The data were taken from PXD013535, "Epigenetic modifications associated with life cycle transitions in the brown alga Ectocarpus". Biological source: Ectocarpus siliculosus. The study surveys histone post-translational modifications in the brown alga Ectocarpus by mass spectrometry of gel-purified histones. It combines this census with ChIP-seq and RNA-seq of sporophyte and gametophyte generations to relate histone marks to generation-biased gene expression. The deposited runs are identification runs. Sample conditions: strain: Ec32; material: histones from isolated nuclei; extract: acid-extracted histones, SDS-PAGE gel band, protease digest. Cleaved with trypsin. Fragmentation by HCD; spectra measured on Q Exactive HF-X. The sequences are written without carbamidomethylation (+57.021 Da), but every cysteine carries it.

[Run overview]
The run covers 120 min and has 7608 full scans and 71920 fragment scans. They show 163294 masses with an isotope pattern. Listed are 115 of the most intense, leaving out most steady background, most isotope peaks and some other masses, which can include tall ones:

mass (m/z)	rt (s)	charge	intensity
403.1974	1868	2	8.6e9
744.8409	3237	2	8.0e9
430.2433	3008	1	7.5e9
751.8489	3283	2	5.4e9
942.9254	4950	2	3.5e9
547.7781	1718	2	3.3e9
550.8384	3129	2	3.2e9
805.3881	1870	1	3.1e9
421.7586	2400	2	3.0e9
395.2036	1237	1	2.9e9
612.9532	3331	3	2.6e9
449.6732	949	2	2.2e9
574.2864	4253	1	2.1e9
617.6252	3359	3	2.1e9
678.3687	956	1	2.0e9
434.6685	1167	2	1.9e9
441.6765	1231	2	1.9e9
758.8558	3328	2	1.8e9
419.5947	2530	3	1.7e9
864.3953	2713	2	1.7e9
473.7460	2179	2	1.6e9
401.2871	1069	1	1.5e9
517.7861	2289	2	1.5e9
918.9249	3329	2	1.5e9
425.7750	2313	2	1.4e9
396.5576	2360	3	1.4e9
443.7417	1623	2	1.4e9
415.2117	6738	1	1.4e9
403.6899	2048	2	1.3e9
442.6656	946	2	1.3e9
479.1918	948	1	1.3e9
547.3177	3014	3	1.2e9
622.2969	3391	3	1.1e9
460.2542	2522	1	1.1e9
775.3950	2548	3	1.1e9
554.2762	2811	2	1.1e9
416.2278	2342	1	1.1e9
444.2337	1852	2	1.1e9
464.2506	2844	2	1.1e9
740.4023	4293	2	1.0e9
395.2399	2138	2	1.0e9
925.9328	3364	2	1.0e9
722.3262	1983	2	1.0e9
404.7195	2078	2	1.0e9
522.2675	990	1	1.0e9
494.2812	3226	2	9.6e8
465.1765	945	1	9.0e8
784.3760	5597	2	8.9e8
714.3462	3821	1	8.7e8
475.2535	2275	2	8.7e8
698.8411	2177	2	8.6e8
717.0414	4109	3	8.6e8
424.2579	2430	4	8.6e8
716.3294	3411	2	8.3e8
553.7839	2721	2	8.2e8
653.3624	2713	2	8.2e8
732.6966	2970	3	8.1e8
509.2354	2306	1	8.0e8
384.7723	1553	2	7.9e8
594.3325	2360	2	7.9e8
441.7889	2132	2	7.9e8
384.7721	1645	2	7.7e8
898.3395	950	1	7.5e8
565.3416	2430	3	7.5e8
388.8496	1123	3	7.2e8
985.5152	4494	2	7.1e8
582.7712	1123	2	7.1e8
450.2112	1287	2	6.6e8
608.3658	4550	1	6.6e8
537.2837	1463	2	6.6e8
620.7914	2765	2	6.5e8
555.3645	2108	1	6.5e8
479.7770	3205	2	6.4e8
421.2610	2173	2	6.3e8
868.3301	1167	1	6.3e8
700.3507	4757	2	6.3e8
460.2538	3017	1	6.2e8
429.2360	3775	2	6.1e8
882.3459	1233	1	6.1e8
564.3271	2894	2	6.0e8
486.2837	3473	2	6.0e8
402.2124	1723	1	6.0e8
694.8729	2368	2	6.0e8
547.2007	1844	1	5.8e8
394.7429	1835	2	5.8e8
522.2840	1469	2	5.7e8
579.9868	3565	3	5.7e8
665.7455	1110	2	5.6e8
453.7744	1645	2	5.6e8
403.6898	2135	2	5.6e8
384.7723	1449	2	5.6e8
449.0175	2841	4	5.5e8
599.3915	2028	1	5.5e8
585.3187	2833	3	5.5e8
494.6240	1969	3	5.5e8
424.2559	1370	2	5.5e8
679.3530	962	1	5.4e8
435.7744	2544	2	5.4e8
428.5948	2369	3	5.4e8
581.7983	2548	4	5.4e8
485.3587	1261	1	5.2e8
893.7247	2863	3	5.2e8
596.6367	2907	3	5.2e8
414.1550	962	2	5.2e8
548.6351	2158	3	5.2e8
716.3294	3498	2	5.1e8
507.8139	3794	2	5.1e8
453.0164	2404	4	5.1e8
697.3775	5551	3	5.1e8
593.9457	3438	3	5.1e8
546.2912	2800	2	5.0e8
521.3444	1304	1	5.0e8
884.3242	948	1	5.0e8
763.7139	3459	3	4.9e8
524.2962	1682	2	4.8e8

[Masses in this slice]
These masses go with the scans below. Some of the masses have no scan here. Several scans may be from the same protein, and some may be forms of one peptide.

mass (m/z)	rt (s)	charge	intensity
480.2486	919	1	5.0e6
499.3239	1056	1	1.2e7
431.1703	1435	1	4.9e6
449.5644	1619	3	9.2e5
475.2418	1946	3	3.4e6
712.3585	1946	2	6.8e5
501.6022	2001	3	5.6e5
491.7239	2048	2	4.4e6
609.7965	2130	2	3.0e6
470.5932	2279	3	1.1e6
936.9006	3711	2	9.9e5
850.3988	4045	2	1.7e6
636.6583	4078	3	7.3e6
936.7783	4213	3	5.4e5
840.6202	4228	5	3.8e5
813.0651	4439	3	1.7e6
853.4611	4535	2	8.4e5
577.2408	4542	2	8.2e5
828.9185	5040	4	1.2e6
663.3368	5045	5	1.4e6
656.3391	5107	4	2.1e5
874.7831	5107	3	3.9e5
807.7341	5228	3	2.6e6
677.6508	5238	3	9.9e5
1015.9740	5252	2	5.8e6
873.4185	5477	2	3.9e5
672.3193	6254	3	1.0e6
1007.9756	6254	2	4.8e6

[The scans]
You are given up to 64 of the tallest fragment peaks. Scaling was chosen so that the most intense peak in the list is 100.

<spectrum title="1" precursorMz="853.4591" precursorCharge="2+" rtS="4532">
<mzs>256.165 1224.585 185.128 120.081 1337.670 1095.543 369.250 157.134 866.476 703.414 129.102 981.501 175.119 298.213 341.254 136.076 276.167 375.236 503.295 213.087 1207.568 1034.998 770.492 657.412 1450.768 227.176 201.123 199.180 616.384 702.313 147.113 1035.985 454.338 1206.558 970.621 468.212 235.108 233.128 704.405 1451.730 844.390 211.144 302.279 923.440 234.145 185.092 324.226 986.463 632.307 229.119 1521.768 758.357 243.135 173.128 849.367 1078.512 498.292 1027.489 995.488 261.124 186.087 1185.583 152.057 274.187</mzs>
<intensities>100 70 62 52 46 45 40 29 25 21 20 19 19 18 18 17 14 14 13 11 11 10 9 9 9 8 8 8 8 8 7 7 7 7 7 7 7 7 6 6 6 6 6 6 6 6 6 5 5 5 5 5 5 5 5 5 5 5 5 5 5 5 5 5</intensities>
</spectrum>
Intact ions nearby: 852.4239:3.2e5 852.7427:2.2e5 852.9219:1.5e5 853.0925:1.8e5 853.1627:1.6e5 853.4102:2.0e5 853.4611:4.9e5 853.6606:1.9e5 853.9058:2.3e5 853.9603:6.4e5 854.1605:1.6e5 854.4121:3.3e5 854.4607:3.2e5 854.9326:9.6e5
Leading candidate: ALALLENDYSLQVTR (prob. 99%)
From: Glutaredoxin (GRX, D7G7I6)
Ion assignments:
136.076  immonium Y
157.134  a2+
173.128  int SL-CO
175.119  y1+
185.128  b2+
199.180  int LL-CO
201.123  int SL
227.176  int LL
243.135  int LE
256.165  b3+
276.167  y2+
298.213  int LAL
341.254  a4+
369.250  b4+
375.236  y3+
503.295  y4+
616.384  y5+
703.414  y6+
866.476  y7+
981.501  y8+
1078.512  y9-NH3+
1095.543  y9+
1207.568  y10-NH3+
1224.585  y10+
1337.670  y11+
1450.768  y12+

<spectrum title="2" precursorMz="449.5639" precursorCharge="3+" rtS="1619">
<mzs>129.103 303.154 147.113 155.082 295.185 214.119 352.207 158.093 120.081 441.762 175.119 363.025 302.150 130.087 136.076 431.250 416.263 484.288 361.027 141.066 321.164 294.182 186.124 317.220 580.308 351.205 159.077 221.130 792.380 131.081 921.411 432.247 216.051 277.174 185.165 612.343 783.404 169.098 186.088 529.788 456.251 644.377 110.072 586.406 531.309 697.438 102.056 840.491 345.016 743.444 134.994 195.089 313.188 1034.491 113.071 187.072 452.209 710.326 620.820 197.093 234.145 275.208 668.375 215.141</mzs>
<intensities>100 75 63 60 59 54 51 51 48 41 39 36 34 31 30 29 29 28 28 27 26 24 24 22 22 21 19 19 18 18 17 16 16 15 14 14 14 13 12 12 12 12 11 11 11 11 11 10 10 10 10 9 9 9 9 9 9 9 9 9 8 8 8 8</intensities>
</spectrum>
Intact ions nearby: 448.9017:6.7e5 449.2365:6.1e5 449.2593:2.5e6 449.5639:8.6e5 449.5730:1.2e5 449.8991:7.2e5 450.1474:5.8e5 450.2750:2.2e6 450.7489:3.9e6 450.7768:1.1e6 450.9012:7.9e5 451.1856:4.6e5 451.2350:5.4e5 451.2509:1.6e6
Leading candidate: VNVLEGEDSEKK (prob. 99%)
From: Glutaredoxin (GRX, D7G7I6)
Ion assignments:
102.056  immonium E
129.103  y1-H2O+
130.087  y1-NH3+
147.113  y1+
186.124  a2+
197.093  b2-NH3+
214.119  b2+
275.208  y2+
313.188  b3+
452.209  y8-H2O++
612.343  b6+
792.380  y7+
921.411  y8+
1034.491  y9+

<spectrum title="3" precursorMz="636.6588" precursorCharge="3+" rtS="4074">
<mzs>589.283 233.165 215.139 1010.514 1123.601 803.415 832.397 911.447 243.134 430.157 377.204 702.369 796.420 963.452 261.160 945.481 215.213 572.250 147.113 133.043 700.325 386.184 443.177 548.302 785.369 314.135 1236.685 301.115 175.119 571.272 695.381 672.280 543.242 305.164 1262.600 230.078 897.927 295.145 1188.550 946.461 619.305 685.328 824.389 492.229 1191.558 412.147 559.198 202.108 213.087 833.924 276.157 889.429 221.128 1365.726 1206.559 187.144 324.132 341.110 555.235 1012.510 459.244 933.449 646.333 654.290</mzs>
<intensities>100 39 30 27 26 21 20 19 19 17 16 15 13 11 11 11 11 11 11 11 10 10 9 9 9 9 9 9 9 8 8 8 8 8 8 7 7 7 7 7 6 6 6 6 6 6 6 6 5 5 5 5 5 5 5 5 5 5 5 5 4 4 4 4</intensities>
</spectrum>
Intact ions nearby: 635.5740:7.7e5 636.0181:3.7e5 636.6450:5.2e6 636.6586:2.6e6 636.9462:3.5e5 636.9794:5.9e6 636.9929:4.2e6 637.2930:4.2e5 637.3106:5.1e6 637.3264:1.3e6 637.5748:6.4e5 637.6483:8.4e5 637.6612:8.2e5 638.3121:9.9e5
Leading candidate: IENDAEIIVDTFGDKTK (prob. 99%)
From: ADF-H domain-containing protein (Esi_0349_0021, D7FYP5)
Ion assignments:
147.113  y1+
215.139  a2+
243.134  b2+
301.115  int NDA
430.157  int ENDA
543.242  b5+
548.302  y5+
672.280  b6+
785.369  b7+
796.420  y7+
889.429  y16-NH3++
911.447  y8+
1010.514  y9+
1123.601  y10+
1236.685  y11+
1365.726  y12+
Likely also present: LFTFHADICTLPDTEK (3+), giving b2+ 261.160, y2+ 276.157, y3+ 377.204, y4+ 492.229, y5+ 589.283, b5+ 646.333, y6+ 702.369, y7+ 803.415, b7+ 832.397, b8+ 945.481, y8+ 963.452, y10+ 1191.558, b10+ 1206.559, y11+ 1262.600

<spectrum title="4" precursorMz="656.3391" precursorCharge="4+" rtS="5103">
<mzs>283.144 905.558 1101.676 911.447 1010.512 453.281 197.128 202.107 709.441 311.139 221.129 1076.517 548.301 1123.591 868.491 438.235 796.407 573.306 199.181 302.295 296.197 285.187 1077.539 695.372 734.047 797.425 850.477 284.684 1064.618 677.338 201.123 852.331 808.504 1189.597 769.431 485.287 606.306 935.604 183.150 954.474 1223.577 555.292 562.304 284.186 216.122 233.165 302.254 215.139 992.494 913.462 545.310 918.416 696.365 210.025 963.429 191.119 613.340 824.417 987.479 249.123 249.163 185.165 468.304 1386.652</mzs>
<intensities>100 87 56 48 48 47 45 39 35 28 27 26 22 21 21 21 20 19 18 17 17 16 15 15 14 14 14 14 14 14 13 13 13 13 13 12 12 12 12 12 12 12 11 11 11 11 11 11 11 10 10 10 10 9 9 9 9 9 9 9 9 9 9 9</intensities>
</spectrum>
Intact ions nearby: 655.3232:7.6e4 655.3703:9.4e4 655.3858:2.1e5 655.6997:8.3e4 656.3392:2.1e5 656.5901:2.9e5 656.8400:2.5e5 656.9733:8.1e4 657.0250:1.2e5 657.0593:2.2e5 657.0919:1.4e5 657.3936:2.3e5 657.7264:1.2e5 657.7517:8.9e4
Relative to scan 3, the neutral mass is about 714.37 Da heavier. Recurring here: scan 3's y5+, y7+, y8+, y9+ and y10+. Shifted by that mass: scan 3's b6+ to 1386.652 (b11+ here).
Leading candidate: YFIYKIENDAEIIVDTFGDKTK (prob. 90%)
From: ADF-H domain-containing protein (Esi_0349_0021, D7FYP5)
Ion assignments:
283.144  a2+
311.139  b2+
548.301  y5+
562.304  y10++
695.372  y6+
796.407  y7+
824.417  y15-H2O++
911.447  y8+
954.474  y17++
992.494  y9-H2O+
1010.512  y9+
1123.591  y10+
1386.652  b11+
Likely also present: AFGPSLPVVPVPVAGALHLK (3+), giving y8+ 808.504, b9+ 868.491, y9+ 905.558, y11+ 1101.676

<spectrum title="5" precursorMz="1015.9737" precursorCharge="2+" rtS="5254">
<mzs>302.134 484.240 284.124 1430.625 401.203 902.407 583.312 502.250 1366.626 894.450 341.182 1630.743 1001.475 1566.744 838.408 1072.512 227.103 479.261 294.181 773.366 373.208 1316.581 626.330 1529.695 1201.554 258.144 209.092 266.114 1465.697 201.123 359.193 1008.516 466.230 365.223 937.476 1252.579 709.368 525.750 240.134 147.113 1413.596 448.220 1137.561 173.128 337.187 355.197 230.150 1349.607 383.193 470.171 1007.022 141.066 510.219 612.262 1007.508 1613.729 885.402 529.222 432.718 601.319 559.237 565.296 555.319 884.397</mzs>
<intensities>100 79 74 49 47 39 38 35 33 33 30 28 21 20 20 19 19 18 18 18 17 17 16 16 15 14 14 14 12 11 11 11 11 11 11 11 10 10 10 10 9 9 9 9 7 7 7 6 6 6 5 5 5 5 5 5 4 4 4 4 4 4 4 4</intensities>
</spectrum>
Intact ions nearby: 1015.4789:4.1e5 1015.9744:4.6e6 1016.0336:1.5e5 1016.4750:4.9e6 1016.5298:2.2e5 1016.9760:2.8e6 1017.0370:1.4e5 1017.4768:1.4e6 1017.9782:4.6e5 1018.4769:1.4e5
Leading candidate: (ac)-TTGVTVNDEAVEM(ox)FNAFK (prob. 99%)
From: ADF-H domain-containing protein (Esi_0349_0021, D7FYP5)
Ion assignments:
147.113  y1+
173.128  int VT-CO
201.123  int VT
227.103  b2-H2O+
240.134  int TGV-H2O
258.144  int TGV
284.124  b3-H2O+
294.181  y2+
302.134  b3+
359.193  int TGVT
373.208  a4+
383.193  b4-H2O+
401.203  b4+
479.261  y4+
484.240  b5-H2O+
502.250  b5+
583.312  b6-H2O+
601.319  b6+
626.330  y5+
709.368  y6-CH4SO+
773.366  y6+
838.408  y7-CH4SO+
884.397  y7-H2O+
885.402  y16-NH3++
902.407  y7+
937.476  y8-CH4SO+
1001.475  y8+
1008.516  y9-CH4SO+
1072.512  y9+
1137.561  y10-CH4SO+
1201.554  y10+
1252.579  y11-CH4SO+
1316.581  y11+
1366.626  y12-CH4SO+
1413.596  y12-NH3+
1430.625  y12+
1465.697  y13-CH4SO+
1529.695  y13+
1566.744  y14-CH4SO+
1630.743  y14+

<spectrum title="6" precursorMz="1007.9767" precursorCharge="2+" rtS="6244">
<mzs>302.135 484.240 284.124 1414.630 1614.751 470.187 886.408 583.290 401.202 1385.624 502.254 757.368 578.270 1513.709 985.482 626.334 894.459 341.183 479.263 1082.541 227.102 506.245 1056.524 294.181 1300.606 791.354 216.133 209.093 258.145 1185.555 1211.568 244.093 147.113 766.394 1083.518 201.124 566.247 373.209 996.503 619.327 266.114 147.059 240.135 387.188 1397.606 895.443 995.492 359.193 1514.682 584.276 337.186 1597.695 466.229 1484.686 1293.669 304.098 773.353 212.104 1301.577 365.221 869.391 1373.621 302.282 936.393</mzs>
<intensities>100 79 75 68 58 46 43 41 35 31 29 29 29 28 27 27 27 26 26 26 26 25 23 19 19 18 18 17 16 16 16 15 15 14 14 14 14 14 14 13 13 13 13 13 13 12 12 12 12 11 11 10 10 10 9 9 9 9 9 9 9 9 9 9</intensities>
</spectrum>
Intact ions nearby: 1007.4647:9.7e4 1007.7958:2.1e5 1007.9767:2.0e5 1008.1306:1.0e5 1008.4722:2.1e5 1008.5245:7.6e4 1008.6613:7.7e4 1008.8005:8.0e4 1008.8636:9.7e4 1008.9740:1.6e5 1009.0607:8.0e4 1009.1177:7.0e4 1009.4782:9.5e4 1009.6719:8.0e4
Relative to scan 5, this peptide measures about 15.99 Da lighter. Shared peaks include scan 5's b3+, b4+, b5+, y1+, y2+, y4+ and y5+. Moved by the same mass: that scan's y6+ to 757.368, y7+ to 886.408, y8+ to 985.482, y9+ to 1056.524, y10+ to 1185.555.
Leading candidate: (ac)-TTGVTVNDEAVEMFNAFK (prob. 99%)
From: ADF-H domain-containing protein (Esi_0349_0021, D7FYP5)
Ion assignments:
147.113  y1+
201.124  int VT
227.102  b2-H2O+
240.135  int TGV-H2O
258.145  int TGV
284.124  b3-H2O+
294.181  y2+
302.135  b3+
359.193  int TGVT
365.221  y3+
373.209  a4+
401.202  b4+
479.263  y4+
484.240  b5-H2O+
502.254  b5+
584.276  y10-H2O++
626.334  y5+
757.368  y6+
869.391  y7-NH3+
886.408  y7+
985.482  y8+
1056.524  y9+
1185.555  y10+
1300.606  y11+
1397.606  y12-NH3+
1414.630  y12+
1513.709  y13+
1597.695  y14-NH3+
1614.751  y14+

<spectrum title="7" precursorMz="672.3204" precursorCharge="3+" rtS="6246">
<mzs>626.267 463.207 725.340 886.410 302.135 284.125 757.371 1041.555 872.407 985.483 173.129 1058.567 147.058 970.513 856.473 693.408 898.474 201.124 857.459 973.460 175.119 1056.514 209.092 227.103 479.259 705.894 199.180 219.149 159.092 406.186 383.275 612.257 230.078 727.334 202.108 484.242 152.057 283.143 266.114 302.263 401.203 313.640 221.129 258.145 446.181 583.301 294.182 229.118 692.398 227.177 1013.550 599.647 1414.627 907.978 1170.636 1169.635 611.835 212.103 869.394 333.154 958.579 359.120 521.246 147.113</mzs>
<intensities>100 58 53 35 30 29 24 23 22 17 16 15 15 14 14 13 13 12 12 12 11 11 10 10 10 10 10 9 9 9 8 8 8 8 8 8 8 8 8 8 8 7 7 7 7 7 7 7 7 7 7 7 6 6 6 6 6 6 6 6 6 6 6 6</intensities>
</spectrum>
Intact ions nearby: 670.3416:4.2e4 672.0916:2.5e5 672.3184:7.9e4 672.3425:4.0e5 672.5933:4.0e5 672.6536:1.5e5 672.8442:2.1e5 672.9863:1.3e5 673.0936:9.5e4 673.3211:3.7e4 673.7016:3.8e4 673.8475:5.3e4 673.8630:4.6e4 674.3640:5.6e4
The same neutral mass as scan 6, at another charge and at about the same time. Recurring here: that scan's y1+, y2+, y4+, y6+, y7+, y8+, y9+ and y12+.
Leading candidate: (ac)-TTGVTVNDEAVEMFNAFK (prob. 99%)
From: ADF-H domain-containing protein (Esi_0349_0021, D7FYP5)
Ion assignments:
147.113  y1+
227.103  b2-H2O+
258.145  int TGV
284.125  b3-H2O+
294.182  y2+
302.135  b3+
333.154  int FNA
359.120  int NDE
401.203  b4+
479.259  y4+
484.242  b5-H2O+
583.301  b6-H2O+
757.371  y6+
869.394  y7-NH3+
886.410  y7+
985.483  y8+
1056.514  y9+
1414.627  y12+

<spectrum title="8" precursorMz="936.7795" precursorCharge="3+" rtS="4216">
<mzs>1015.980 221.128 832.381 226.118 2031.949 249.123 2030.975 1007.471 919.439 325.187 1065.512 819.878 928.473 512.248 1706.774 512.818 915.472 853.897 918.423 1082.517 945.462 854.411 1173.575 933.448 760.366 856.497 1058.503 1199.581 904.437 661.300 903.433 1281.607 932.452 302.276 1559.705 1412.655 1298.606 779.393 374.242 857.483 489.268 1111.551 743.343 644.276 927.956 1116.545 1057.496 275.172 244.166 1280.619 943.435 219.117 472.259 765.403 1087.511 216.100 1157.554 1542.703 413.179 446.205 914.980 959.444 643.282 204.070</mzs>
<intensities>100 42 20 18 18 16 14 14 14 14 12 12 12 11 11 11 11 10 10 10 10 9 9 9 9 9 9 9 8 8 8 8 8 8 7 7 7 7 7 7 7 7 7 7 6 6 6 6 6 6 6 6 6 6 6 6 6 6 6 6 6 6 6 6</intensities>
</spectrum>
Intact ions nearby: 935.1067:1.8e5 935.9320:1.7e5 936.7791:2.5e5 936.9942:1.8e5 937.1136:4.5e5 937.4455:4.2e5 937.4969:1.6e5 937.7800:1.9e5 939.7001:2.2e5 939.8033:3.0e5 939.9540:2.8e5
Leading candidate: TFSGANTVPQVFFNSEHLGGNDDVQK (prob. 99%)
From: Glutaredoxin (GRX, D7G7I6)
Ion assignments:
216.100  int NT
221.128  a2+
226.118  int PQ
249.123  b2+
275.172  y2+
325.187  int VPQ
374.242  y3+
446.205  b5-H2O+
472.259  int PQVF
489.268  y4+
661.300  b7-H2O+
760.366  b8-H2O+
832.381  y8+
853.897  y15++
903.433  y16++
932.452  b17++
945.462  y9+
1007.471  y18-NH3++
1015.980  y18++
1065.512  y19++
1082.517  y10+
1199.581  y22-H2O++
1280.619  y24++
1298.606  y12+
1412.655  y13+
1542.703  y14-NH3+
1559.705  y14+
1706.774  y15+
2030.975  y18+

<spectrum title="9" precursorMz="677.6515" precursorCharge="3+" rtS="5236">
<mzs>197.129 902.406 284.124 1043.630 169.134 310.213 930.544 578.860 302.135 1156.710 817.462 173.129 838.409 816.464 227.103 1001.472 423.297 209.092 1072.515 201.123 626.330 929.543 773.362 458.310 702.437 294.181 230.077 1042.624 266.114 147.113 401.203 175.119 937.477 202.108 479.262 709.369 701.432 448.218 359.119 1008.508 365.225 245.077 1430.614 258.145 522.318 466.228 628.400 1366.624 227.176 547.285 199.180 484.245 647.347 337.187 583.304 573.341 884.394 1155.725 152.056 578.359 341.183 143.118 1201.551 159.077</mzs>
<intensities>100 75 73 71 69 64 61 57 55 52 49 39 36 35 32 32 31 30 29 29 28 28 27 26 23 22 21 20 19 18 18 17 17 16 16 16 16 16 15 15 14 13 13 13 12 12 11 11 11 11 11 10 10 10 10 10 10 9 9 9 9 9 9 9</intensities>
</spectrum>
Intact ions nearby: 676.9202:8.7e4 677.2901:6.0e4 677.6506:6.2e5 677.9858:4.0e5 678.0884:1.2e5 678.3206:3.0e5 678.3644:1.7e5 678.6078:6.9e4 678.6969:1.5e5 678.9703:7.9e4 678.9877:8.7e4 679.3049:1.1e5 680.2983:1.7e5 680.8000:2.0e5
The same neutral mass as scan 5, at another charge and at about the same time. Shared peaks include that scan's y4+, y5+, y6+, y7+, y8+, y9+, y10+ and y12+.
Leading candidate: (ac)-TTGVTVNDEAVEM(ox)FNAFK (prob. 99%)
From: ADF-H domain-containing protein (Esi_0349_0021, D7FYP5)
Ion assignments:
147.113  y1+
227.103  b2-H2O+
258.145  int TGV
284.124  b3-H2O+
294.181  y2+
302.135  b3+
359.119  int NDE
401.203  b4+
479.262  y4+
484.245  b5-H2O+
583.304  b6-H2O+
626.330  y5+
709.369  y6-CH4SO+
773.362  y6+
838.409  y7-CH4SO+
884.394  y7-H2O+
902.406  y7+
937.477  y8-CH4SO+
1001.472  y8+
1072.515  y9+
1201.551  y10+
1366.624  y12-CH4SO+
1430.614  y12+

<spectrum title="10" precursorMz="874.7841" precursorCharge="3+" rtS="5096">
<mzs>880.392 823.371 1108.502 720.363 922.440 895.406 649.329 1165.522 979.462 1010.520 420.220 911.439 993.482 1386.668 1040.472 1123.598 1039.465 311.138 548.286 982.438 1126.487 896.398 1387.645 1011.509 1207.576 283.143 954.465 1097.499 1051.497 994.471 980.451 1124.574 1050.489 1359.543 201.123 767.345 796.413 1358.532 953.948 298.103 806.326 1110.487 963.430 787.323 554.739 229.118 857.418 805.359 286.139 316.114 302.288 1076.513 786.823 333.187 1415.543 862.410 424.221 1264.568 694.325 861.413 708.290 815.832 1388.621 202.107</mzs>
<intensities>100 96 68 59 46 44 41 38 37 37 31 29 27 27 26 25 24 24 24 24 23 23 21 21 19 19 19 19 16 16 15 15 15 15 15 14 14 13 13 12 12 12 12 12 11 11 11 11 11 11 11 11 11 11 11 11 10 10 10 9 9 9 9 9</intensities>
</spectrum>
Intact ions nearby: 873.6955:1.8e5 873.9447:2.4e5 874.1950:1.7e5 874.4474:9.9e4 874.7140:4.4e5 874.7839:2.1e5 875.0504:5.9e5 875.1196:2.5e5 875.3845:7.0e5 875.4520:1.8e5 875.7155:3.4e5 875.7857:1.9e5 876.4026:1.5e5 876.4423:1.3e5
The same neutral mass as scan 4, at another charge and at about the same time. The peaks in common include that scan's b2+, b11+, y7+, y8+, y9+, y10+ and y17++.
Leading candidate: YFIYKIENDAEIIVDTFGDKTK (prob. 90%)
From: ADF-H domain-containing protein (Esi_0349_0021, D7FYP5)
Ion assignments:
283.143  a2+
311.138  b2+
424.221  b3+
796.413  y7+
911.439  y8+
954.465  y17++
993.482  y9-NH3+
1010.520  y9+
1123.598  y10+
1386.668  b11+

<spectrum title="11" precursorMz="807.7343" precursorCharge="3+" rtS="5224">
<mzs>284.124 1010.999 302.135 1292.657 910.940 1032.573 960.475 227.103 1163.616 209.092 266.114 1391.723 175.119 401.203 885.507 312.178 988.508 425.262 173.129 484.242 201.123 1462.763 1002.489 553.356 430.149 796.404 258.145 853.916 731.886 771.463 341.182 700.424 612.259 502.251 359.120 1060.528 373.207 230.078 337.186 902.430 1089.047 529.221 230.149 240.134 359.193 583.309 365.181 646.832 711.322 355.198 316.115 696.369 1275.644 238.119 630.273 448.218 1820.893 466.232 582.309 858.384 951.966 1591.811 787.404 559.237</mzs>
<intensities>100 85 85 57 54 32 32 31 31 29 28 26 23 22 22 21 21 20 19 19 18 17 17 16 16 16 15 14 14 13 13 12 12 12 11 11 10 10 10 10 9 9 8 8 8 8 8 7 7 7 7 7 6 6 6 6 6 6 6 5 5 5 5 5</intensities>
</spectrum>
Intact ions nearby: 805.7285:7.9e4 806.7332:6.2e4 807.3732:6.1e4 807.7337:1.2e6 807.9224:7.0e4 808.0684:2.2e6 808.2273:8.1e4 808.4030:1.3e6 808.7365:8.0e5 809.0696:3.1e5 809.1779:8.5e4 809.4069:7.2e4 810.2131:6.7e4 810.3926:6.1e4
Relative to scan 7, the neutral mass is about 406.24 Da heavier. Shared peaks include that scan's b3+ and b4+. Moved by the same mass: that scan's y1+ to 553.356 (y4+ here), y2+ to 700.424 (y5+ here), y4+ to 885.507 (y7+ here), y6+ to 1163.616 (y9+ here), y7+ to 1292.657 (y10+ here).
Leading candidate: (ac)-TTGVTVNDEAVEMFNAFKLHR (prob. 99%)
From: ADF-H domain-containing protein (Esi_0349_0021, D7FYP5)
Ion assignments:
173.129  int VT-CO
175.119  y1+
201.123  int VT
227.103  b2-H2O+
230.078  int ND
240.134  int TGV-H2O
258.145  int TGV
284.124  b3-H2O+
302.135  b3+
312.178  y2+
316.115  int DEA
359.120  int NDE
359.193  int TGVT
373.207  a4+
401.203  b4+
425.262  y3+
484.242  b5-H2O+
502.251  b5+
553.356  y4+
582.309  y9++
583.309  b6-H2O+
646.832  y10++
696.369  y11++
700.424  y5+
731.886  y12++
771.463  y6+
787.404  y13-H2O++
796.404  y13++
853.916  y14++
885.507  y7+
902.430  y15-NH3++
910.940  y15++
951.966  y16-NH3++
960.475  y16++
1002.489  y17-NH3++
1010.999  y17++
1032.573  y8+
1060.528  y18++
1089.047  y19++
1163.616  y9+
1292.657  y10+
1391.723  y11+
1462.763  y12+
1591.811  y13+

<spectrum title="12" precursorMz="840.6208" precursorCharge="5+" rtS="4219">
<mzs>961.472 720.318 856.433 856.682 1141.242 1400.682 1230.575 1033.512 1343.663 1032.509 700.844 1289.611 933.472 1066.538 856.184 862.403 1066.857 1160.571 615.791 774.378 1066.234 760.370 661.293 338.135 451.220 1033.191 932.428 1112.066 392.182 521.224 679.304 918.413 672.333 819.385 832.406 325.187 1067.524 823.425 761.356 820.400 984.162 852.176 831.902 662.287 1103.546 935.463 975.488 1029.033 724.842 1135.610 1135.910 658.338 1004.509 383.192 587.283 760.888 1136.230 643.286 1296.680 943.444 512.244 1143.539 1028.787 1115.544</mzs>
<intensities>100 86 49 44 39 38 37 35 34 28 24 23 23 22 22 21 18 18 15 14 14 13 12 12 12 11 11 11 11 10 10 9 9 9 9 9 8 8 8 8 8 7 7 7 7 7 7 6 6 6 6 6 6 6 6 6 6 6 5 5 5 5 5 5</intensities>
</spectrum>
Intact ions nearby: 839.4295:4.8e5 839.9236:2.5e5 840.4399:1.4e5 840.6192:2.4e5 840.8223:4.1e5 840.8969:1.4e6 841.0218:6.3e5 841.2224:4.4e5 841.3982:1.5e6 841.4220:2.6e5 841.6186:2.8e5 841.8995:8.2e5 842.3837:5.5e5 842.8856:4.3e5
Leading candidate: TFSGANTVPQVFFNSEHLGGNDDVQKLHEDGKLEELVK (prob. 60%); else something else (prob. 40%)
From: Glutaredoxin (GRX, D7G7I6), if the peptide is right
Ion assignments:
661.293  b7-H2O+
662.287  b7-NH3+
679.304  b7+
760.370  b8-H2O+
761.356  b8-NH3+
932.428  b17++
984.162  y26+++
1033.191  y27+++
1103.546  y20-NH3++
1112.066  y20++
1141.242  y30+++
1296.680  y11+

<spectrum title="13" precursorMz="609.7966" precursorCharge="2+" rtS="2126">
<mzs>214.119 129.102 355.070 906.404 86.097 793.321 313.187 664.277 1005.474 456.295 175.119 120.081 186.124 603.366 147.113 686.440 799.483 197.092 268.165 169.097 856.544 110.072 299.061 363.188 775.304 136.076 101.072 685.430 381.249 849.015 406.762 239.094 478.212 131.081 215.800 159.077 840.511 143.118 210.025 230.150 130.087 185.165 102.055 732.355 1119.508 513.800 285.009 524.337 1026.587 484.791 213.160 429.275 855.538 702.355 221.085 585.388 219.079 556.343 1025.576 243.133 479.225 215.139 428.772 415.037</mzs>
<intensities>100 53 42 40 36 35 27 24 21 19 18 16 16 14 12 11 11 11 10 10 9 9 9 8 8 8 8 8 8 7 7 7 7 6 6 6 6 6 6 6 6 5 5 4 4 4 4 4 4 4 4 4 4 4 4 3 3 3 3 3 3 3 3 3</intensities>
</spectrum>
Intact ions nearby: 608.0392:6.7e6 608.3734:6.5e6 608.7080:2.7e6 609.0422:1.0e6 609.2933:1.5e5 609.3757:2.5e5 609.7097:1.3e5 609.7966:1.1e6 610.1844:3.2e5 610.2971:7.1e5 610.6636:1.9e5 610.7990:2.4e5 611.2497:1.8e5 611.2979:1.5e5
Relative to scan 2, this peptide measures about 128.09 Da lighter. Shared peaks include that scan's b2+, b3+ and y1+. Moved by the same mass: that scan's y7+ to 664.277 (y6+ here), y8+ to 793.321 (y7+ here), y9+ to 906.404 (y8+ here).
Leading candidate: VNVLEGEDSEK (prob. 99%)
From: Glutaredoxin (GRX, D7G7I6)
Ion assignments:
86.097  immonium L/I
102.055  immonium E
129.102  y1-H2O+
130.087  y1-NH3+
147.113  y1+
185.165  int VL-CO
186.124  a2+
197.092  b2-NH3+
213.160  int VL
214.119  b2+
215.139  int LE-CO
243.133  int LE
313.187  b3+
363.188  y3+
478.212  y4+
664.277  y6+
775.304  y7-H2O+
793.321  y7+
906.404  y8+
1005.474  y9+
1119.508  y10+

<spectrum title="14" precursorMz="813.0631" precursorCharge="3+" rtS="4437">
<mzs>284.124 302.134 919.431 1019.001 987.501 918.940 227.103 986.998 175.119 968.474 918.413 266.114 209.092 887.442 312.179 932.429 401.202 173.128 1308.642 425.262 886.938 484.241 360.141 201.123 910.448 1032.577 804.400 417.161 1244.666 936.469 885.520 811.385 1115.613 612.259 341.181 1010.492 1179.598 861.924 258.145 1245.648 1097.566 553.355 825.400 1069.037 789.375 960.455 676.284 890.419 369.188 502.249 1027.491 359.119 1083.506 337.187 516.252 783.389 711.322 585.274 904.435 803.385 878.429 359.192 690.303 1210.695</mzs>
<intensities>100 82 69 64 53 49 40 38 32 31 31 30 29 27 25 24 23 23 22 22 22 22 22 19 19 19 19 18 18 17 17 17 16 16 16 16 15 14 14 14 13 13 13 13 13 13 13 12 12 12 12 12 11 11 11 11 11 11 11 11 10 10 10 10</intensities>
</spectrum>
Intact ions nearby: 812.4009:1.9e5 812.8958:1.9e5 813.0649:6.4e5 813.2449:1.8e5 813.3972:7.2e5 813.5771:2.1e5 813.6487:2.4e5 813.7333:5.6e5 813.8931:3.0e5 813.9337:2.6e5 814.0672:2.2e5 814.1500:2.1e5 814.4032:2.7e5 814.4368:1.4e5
Relative to scan 11, the neutral mass is about 15.99 Da heavier. The peaks in common include scan 11's b4+, b5+, y1+, y2+, y3+, y4+, y7+ and y8+. Shifted by that mass, divided by the ion's charge: that scan's y9+ to 1179.598, y10+ to 1308.642, y13++ to 804.400, y14++ to 861.924, y15++ to 918.940.
Leading candidate: (ac)-TTGVTVNDEAVEM(ox)FNAFKLHR (prob. 99%)
From: ADF-H domain-containing protein (Esi_0349_0021, D7FYP5)
Ion assignments:
173.128  int VT-CO
175.119  y1+
201.123  int VT
227.103  b2-H2O+
258.145  int TGV
284.124  b3-H2O+
302.134  b3+
312.179  y2+
359.119  int NDE
359.192  int TGVT
401.202  b4+
425.262  y3+
484.241  b5-H2O+
502.249  b5+
553.355  y4+
804.400  y13++
861.924  y14++
885.520  y7+
886.938  y15-CH4SO++
887.442  y15-CH4SO++ isotope
918.940  y15++
936.469  y16-CH4SO++
968.474  y16++
986.998  y17-CH4SO++
987.501  y17-CH4SO++ isotope
1010.492  y17-NH3++
1019.001  y17++
1032.577  y8+
1115.613  y9-CH4SO+
1179.598  y9+
1308.642  y10+

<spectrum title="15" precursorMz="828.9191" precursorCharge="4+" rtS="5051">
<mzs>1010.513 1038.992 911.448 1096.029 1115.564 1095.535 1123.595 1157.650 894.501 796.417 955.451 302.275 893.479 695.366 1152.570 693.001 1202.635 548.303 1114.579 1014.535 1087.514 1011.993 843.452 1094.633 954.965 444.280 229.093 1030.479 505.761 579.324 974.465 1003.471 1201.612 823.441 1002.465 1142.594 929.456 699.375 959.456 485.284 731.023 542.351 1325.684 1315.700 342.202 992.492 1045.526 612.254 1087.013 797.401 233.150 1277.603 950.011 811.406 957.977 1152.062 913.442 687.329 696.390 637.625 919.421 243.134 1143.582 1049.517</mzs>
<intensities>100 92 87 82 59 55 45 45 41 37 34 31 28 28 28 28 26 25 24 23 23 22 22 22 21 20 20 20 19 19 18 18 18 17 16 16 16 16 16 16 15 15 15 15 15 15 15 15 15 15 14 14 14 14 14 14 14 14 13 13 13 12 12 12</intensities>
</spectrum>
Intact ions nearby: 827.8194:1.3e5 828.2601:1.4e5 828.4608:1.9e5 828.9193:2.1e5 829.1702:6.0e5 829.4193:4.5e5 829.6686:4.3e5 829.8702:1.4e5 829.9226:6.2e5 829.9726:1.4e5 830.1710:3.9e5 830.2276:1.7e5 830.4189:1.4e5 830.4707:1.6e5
Compared with scan 10, the neutral mass is about 690.32 Da heavier. Recurring here: that scan's y7+, y8+, y9+ and y10+.
Leading candidate: APHDNRYFIYKIENDAEIIVDTFGDKTK (prob. 90%)
From: ADF-H domain-containing protein (Esi_0349_0021, D7FYP5)
Ion assignments:
505.761  y9++
548.303  y5+
693.001  b17+++
695.366  y6+
796.417  y7+
911.448  y8+
974.465  b16++
992.492  y9-H2O+
1010.513  y9+
1030.479  b17-NH3++
1038.992  b17++
1087.013  b18-NH3++
1087.514  b18-NH3++ isotope
1095.535  b18++
1096.029  b18++ isotope
1123.595  y10+
1152.062  b19++
1152.570  b19++ isotope
1201.612  b20++
1277.603  b10+

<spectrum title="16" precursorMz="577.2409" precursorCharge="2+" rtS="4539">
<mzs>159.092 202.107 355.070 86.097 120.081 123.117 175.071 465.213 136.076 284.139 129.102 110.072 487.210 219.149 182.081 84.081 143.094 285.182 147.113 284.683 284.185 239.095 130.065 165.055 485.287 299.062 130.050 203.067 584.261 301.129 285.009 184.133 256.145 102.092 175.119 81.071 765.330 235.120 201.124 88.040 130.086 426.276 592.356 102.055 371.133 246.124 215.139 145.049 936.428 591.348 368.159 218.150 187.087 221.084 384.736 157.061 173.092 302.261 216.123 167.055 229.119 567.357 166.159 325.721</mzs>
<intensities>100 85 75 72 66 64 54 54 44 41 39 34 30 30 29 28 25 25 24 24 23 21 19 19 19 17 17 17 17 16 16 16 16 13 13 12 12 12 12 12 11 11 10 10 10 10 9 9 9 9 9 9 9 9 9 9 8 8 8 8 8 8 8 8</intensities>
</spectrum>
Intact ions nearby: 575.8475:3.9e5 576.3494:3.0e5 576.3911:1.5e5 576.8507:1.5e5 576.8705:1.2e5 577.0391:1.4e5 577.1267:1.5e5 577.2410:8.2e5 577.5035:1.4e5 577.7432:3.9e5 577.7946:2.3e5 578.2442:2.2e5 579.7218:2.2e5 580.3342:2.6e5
Leading candidate: DSWYHPWY (prob. 99%)
From: Glutaredoxin (GRX, D7G7I6)
Ion assignments:
88.040  a1+
110.072  immonium H
136.076  immonium Y
159.092  immonium W
175.071  a2+
182.081  y1+
203.067  b2+
368.159  y2+
371.133  b3-H2O+
465.213  y3+
487.210  int WYH
584.261  y4-H2O+
765.330  y5+

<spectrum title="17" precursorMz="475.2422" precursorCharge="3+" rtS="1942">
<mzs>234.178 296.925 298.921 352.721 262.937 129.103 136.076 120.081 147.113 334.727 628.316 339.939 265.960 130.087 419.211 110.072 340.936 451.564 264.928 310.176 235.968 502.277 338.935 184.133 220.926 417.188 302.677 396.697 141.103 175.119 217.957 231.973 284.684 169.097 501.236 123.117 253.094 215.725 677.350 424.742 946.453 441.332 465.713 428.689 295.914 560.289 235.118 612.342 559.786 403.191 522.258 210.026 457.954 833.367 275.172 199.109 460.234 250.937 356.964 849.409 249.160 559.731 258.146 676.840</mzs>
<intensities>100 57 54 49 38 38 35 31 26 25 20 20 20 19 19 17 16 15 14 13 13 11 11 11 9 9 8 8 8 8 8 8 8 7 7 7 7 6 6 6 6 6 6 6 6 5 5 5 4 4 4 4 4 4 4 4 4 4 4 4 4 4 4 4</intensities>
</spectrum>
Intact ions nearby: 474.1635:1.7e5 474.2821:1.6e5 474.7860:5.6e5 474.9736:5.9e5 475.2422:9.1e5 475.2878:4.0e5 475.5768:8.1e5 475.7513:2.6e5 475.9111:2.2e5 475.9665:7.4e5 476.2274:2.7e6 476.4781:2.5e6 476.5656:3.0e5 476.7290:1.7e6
Leading candidate: APHDNRYFIYK (prob. 99%)
From: ADF-H domain-containing protein (Esi_0349_0021, D7FYP5)
Ion assignments:
110.072  immonium H
120.081  immonium F
129.103  y1-H2O+
130.087  y1-NH3+
136.076  immonium Y
141.103  a2+
147.113  y1+
169.097  b2+
310.176  y2+
419.211  y9+++
451.564  y10+++
501.236  b8++
502.277  y7++
559.786  y8++
560.289  y8++ isotope
628.316  y9++
676.840  y10++

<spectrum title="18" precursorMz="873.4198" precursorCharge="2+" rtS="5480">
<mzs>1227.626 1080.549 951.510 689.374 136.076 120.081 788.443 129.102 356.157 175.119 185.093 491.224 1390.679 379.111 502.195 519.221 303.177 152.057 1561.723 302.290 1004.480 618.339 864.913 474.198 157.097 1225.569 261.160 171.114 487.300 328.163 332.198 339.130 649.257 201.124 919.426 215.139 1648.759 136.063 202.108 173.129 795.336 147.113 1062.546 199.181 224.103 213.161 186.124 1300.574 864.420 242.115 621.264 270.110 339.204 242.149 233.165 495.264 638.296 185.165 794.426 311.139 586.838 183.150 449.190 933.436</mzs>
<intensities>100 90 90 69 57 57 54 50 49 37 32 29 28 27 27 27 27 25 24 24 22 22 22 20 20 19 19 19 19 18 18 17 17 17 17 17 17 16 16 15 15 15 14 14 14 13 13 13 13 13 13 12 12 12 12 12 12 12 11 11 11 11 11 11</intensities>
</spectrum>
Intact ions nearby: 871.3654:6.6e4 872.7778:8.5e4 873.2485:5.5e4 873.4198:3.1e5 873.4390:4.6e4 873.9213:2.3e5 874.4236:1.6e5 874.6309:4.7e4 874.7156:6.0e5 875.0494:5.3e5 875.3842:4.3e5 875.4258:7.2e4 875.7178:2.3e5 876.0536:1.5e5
Leading candidate: unassigned

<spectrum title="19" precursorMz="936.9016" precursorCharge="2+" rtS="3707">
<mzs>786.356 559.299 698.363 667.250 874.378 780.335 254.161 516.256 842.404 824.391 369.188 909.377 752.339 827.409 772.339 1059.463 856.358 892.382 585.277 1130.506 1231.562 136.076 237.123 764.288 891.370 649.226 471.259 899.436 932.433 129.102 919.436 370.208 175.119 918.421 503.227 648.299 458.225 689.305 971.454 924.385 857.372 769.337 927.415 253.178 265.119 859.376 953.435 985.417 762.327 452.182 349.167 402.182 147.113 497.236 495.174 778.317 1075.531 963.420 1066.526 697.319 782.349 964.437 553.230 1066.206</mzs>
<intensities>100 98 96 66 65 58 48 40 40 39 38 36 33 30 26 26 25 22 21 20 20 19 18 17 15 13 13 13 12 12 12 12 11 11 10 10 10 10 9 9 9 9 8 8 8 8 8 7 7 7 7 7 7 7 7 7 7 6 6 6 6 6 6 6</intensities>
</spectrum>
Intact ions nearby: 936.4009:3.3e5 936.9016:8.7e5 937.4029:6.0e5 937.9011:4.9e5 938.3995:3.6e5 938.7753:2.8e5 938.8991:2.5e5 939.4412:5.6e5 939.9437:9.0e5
Leading candidate: TYDDFTACLPPNECR(me) (prob. 95%)
From: ADF-H domain-containing protein (Esi_0349_0021, D7FYP5)
Ion assignments:
136.076  immonium Y
237.123  a2+
265.119  b2+
349.167  y2+
495.174  b4+
689.305  y5+
769.337  y6-NH3+
786.356  y6+
899.436  y7+
1059.463  y8+
1130.506  y9+
1231.562  y10+

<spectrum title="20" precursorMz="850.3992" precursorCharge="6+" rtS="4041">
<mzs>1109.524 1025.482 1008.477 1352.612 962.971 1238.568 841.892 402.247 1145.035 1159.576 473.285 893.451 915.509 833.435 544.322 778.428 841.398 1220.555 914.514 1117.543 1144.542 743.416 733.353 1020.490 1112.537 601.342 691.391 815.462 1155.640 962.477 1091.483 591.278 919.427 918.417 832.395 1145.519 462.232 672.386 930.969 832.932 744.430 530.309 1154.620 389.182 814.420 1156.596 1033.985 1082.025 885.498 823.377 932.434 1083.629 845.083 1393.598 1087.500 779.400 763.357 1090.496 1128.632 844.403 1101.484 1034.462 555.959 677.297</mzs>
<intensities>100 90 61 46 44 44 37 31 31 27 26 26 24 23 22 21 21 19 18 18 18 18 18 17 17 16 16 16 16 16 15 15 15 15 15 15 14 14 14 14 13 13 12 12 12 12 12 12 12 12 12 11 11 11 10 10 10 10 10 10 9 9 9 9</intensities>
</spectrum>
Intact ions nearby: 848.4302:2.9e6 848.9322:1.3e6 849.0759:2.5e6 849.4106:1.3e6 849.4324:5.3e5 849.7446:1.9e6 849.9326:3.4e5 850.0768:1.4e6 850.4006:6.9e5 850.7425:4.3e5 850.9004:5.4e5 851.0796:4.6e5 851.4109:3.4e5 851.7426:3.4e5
Leading candidate: no reliable match

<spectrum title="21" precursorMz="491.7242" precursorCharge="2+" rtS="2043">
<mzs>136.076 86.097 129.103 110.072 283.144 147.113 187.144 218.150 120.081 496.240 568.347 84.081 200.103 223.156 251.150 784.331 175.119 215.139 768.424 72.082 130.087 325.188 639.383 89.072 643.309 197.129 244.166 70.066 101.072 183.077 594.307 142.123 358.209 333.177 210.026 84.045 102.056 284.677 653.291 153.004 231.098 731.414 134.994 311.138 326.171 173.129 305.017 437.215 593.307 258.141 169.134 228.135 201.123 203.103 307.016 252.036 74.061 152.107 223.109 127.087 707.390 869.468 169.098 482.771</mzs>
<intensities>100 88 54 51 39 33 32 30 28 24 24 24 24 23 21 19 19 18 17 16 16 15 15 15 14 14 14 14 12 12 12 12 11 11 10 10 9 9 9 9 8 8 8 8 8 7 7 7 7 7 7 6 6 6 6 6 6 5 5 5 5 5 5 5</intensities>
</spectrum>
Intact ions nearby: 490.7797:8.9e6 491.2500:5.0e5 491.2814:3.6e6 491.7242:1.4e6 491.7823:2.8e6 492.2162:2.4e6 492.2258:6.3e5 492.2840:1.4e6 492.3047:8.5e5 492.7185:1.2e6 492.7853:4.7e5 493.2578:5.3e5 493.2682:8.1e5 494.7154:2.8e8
Leading candidate: no confident match

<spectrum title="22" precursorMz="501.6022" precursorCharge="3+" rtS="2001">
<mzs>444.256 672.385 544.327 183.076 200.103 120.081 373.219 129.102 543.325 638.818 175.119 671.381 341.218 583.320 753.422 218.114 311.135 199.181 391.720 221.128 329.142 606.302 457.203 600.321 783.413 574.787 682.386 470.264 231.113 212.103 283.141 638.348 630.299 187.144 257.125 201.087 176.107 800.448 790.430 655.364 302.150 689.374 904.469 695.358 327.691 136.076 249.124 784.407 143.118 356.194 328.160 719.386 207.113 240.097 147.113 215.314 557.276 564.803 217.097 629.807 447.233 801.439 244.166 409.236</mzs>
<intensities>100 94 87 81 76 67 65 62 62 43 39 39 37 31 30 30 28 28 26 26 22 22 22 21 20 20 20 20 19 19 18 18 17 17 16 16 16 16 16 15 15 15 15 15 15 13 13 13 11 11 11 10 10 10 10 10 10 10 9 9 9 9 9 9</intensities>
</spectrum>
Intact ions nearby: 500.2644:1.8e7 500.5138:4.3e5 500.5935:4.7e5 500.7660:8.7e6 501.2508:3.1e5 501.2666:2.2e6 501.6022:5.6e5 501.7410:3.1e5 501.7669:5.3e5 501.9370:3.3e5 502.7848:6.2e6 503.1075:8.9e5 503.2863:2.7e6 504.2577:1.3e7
Leading candidate: no confident match

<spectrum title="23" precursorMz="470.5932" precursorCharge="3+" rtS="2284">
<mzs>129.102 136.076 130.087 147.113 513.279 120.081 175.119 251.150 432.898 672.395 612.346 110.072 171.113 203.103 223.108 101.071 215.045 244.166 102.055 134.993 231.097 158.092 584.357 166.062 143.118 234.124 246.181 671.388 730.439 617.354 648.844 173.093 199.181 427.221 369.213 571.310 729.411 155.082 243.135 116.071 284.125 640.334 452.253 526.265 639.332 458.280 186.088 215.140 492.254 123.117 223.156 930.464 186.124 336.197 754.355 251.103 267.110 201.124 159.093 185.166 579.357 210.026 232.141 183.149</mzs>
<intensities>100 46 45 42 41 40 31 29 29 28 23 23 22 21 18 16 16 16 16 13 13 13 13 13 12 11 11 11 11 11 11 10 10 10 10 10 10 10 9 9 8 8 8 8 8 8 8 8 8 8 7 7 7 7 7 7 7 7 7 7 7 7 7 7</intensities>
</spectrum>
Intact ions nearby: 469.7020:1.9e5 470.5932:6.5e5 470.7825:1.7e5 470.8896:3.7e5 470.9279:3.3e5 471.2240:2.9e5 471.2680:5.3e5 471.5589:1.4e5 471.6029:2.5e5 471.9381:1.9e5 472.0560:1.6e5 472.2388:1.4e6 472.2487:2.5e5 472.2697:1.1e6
Leading candidate: LHEDGKLEELVK (prob. 99%)
From: Glutaredoxin (GRX, D7G7I6)
Ion assignments:
102.055  immonium E
110.072  immonium H
129.102  y1-H2O+
130.087  y1-NH3+
147.113  y1+
223.156  a2+
246.181  y2+
251.150  b2+
432.898  y11+++
458.280  y8++
526.265  b9++
571.310  y10-H2O++
617.354  y5+
640.334  y11-NH3++
648.844  y11++
730.439  y6+

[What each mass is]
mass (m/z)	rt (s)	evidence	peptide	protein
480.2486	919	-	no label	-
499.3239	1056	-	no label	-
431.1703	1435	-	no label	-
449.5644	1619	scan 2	VNVLEGEDSEKK	GRX
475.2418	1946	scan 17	APHDNRYFIYK	ADF-H domain-containing protein (D7FYP5)
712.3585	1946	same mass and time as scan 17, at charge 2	APHDNRYFIYK	ADF-H domain-containing protein (D7FYP5)
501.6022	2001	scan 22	no label	-
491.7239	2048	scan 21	no label	-
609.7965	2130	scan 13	VNVLEGEDSEK	GRX
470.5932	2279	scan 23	LHEDGKLEELVK	GRX
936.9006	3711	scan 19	TYDDFTACLPPNECR(me)	ADF-H domain-containing protein (D7FYP5)
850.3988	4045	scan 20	no label	-
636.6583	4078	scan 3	IENDAEIIVDTFGDKTK	ADF-H domain-containing protein (D7FYP5)
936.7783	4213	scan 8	TFSGANTVPQVFFNSEHLGGNDDVQK	GRX
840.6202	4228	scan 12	TFSGANTVPQVFFNSEHLGGNDDVQKLHEDGKLEELVK (uncertain)	GRX, if the peptide is right
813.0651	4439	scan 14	(ac)-TTGVTVNDEAVEM(ox)FNAFKLHR	ADF-H domain-containing protein (D7FYP5)
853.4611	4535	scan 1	ALALLENDYSLQVTR	GRX
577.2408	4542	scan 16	DSWYHPWY	GRX
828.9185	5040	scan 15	APHDNRYFIYKIENDAEIIVDTFGDKTK	ADF-H domain-containing protein (D7FYP5)
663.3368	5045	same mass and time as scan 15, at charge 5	APHDNRYFIYKIENDAEIIVDTFGDKTK	ADF-H domain-containing protein (D7FYP5)
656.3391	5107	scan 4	YFIYKIENDAEIIVDTFGDKTK	ADF-H domain-containing protein (D7FYP5)
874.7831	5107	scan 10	YFIYKIENDAEIIVDTFGDKTK	ADF-H domain-containing protein (D7FYP5)
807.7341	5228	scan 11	(ac)-TTGVTVNDEAVEMFNAFKLHR	ADF-H domain-containing protein (D7FYP5)
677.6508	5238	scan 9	(ac)-TTGVTVNDEAVEM(ox)FNAFK	ADF-H domain-containing protein (D7FYP5)
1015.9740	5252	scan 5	(ac)-TTGVTVNDEAVEM(ox)FNAFK	ADF-H domain-containing protein (D7FYP5)
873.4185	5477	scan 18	no label	-
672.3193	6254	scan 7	(ac)-TTGVTVNDEAVEMFNAFK	ADF-H domain-containing protein (D7FYP5)
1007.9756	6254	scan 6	(ac)-TTGVTVNDEAVEMFNAFK	ADF-H domain-containing protein (D7FYP5)

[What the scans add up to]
- Scans 1, 2, 8, 13, 16 and 23: 6 peptides of Glutaredoxin (GRX, D7G7I6). These scans cover residues 83-109, 115-152 and 164-171 of its 171 residues. Scan 12 may belong here too.
- Scans 3, 4, 5, 6, 7, 9, 10, 11, 14, 15, 17 and 19: 7 peptides of ADF-H domain-containing protein (Esi_0349_0021, D7FYP5). These scans cover residues 2-65 of its 140 residues.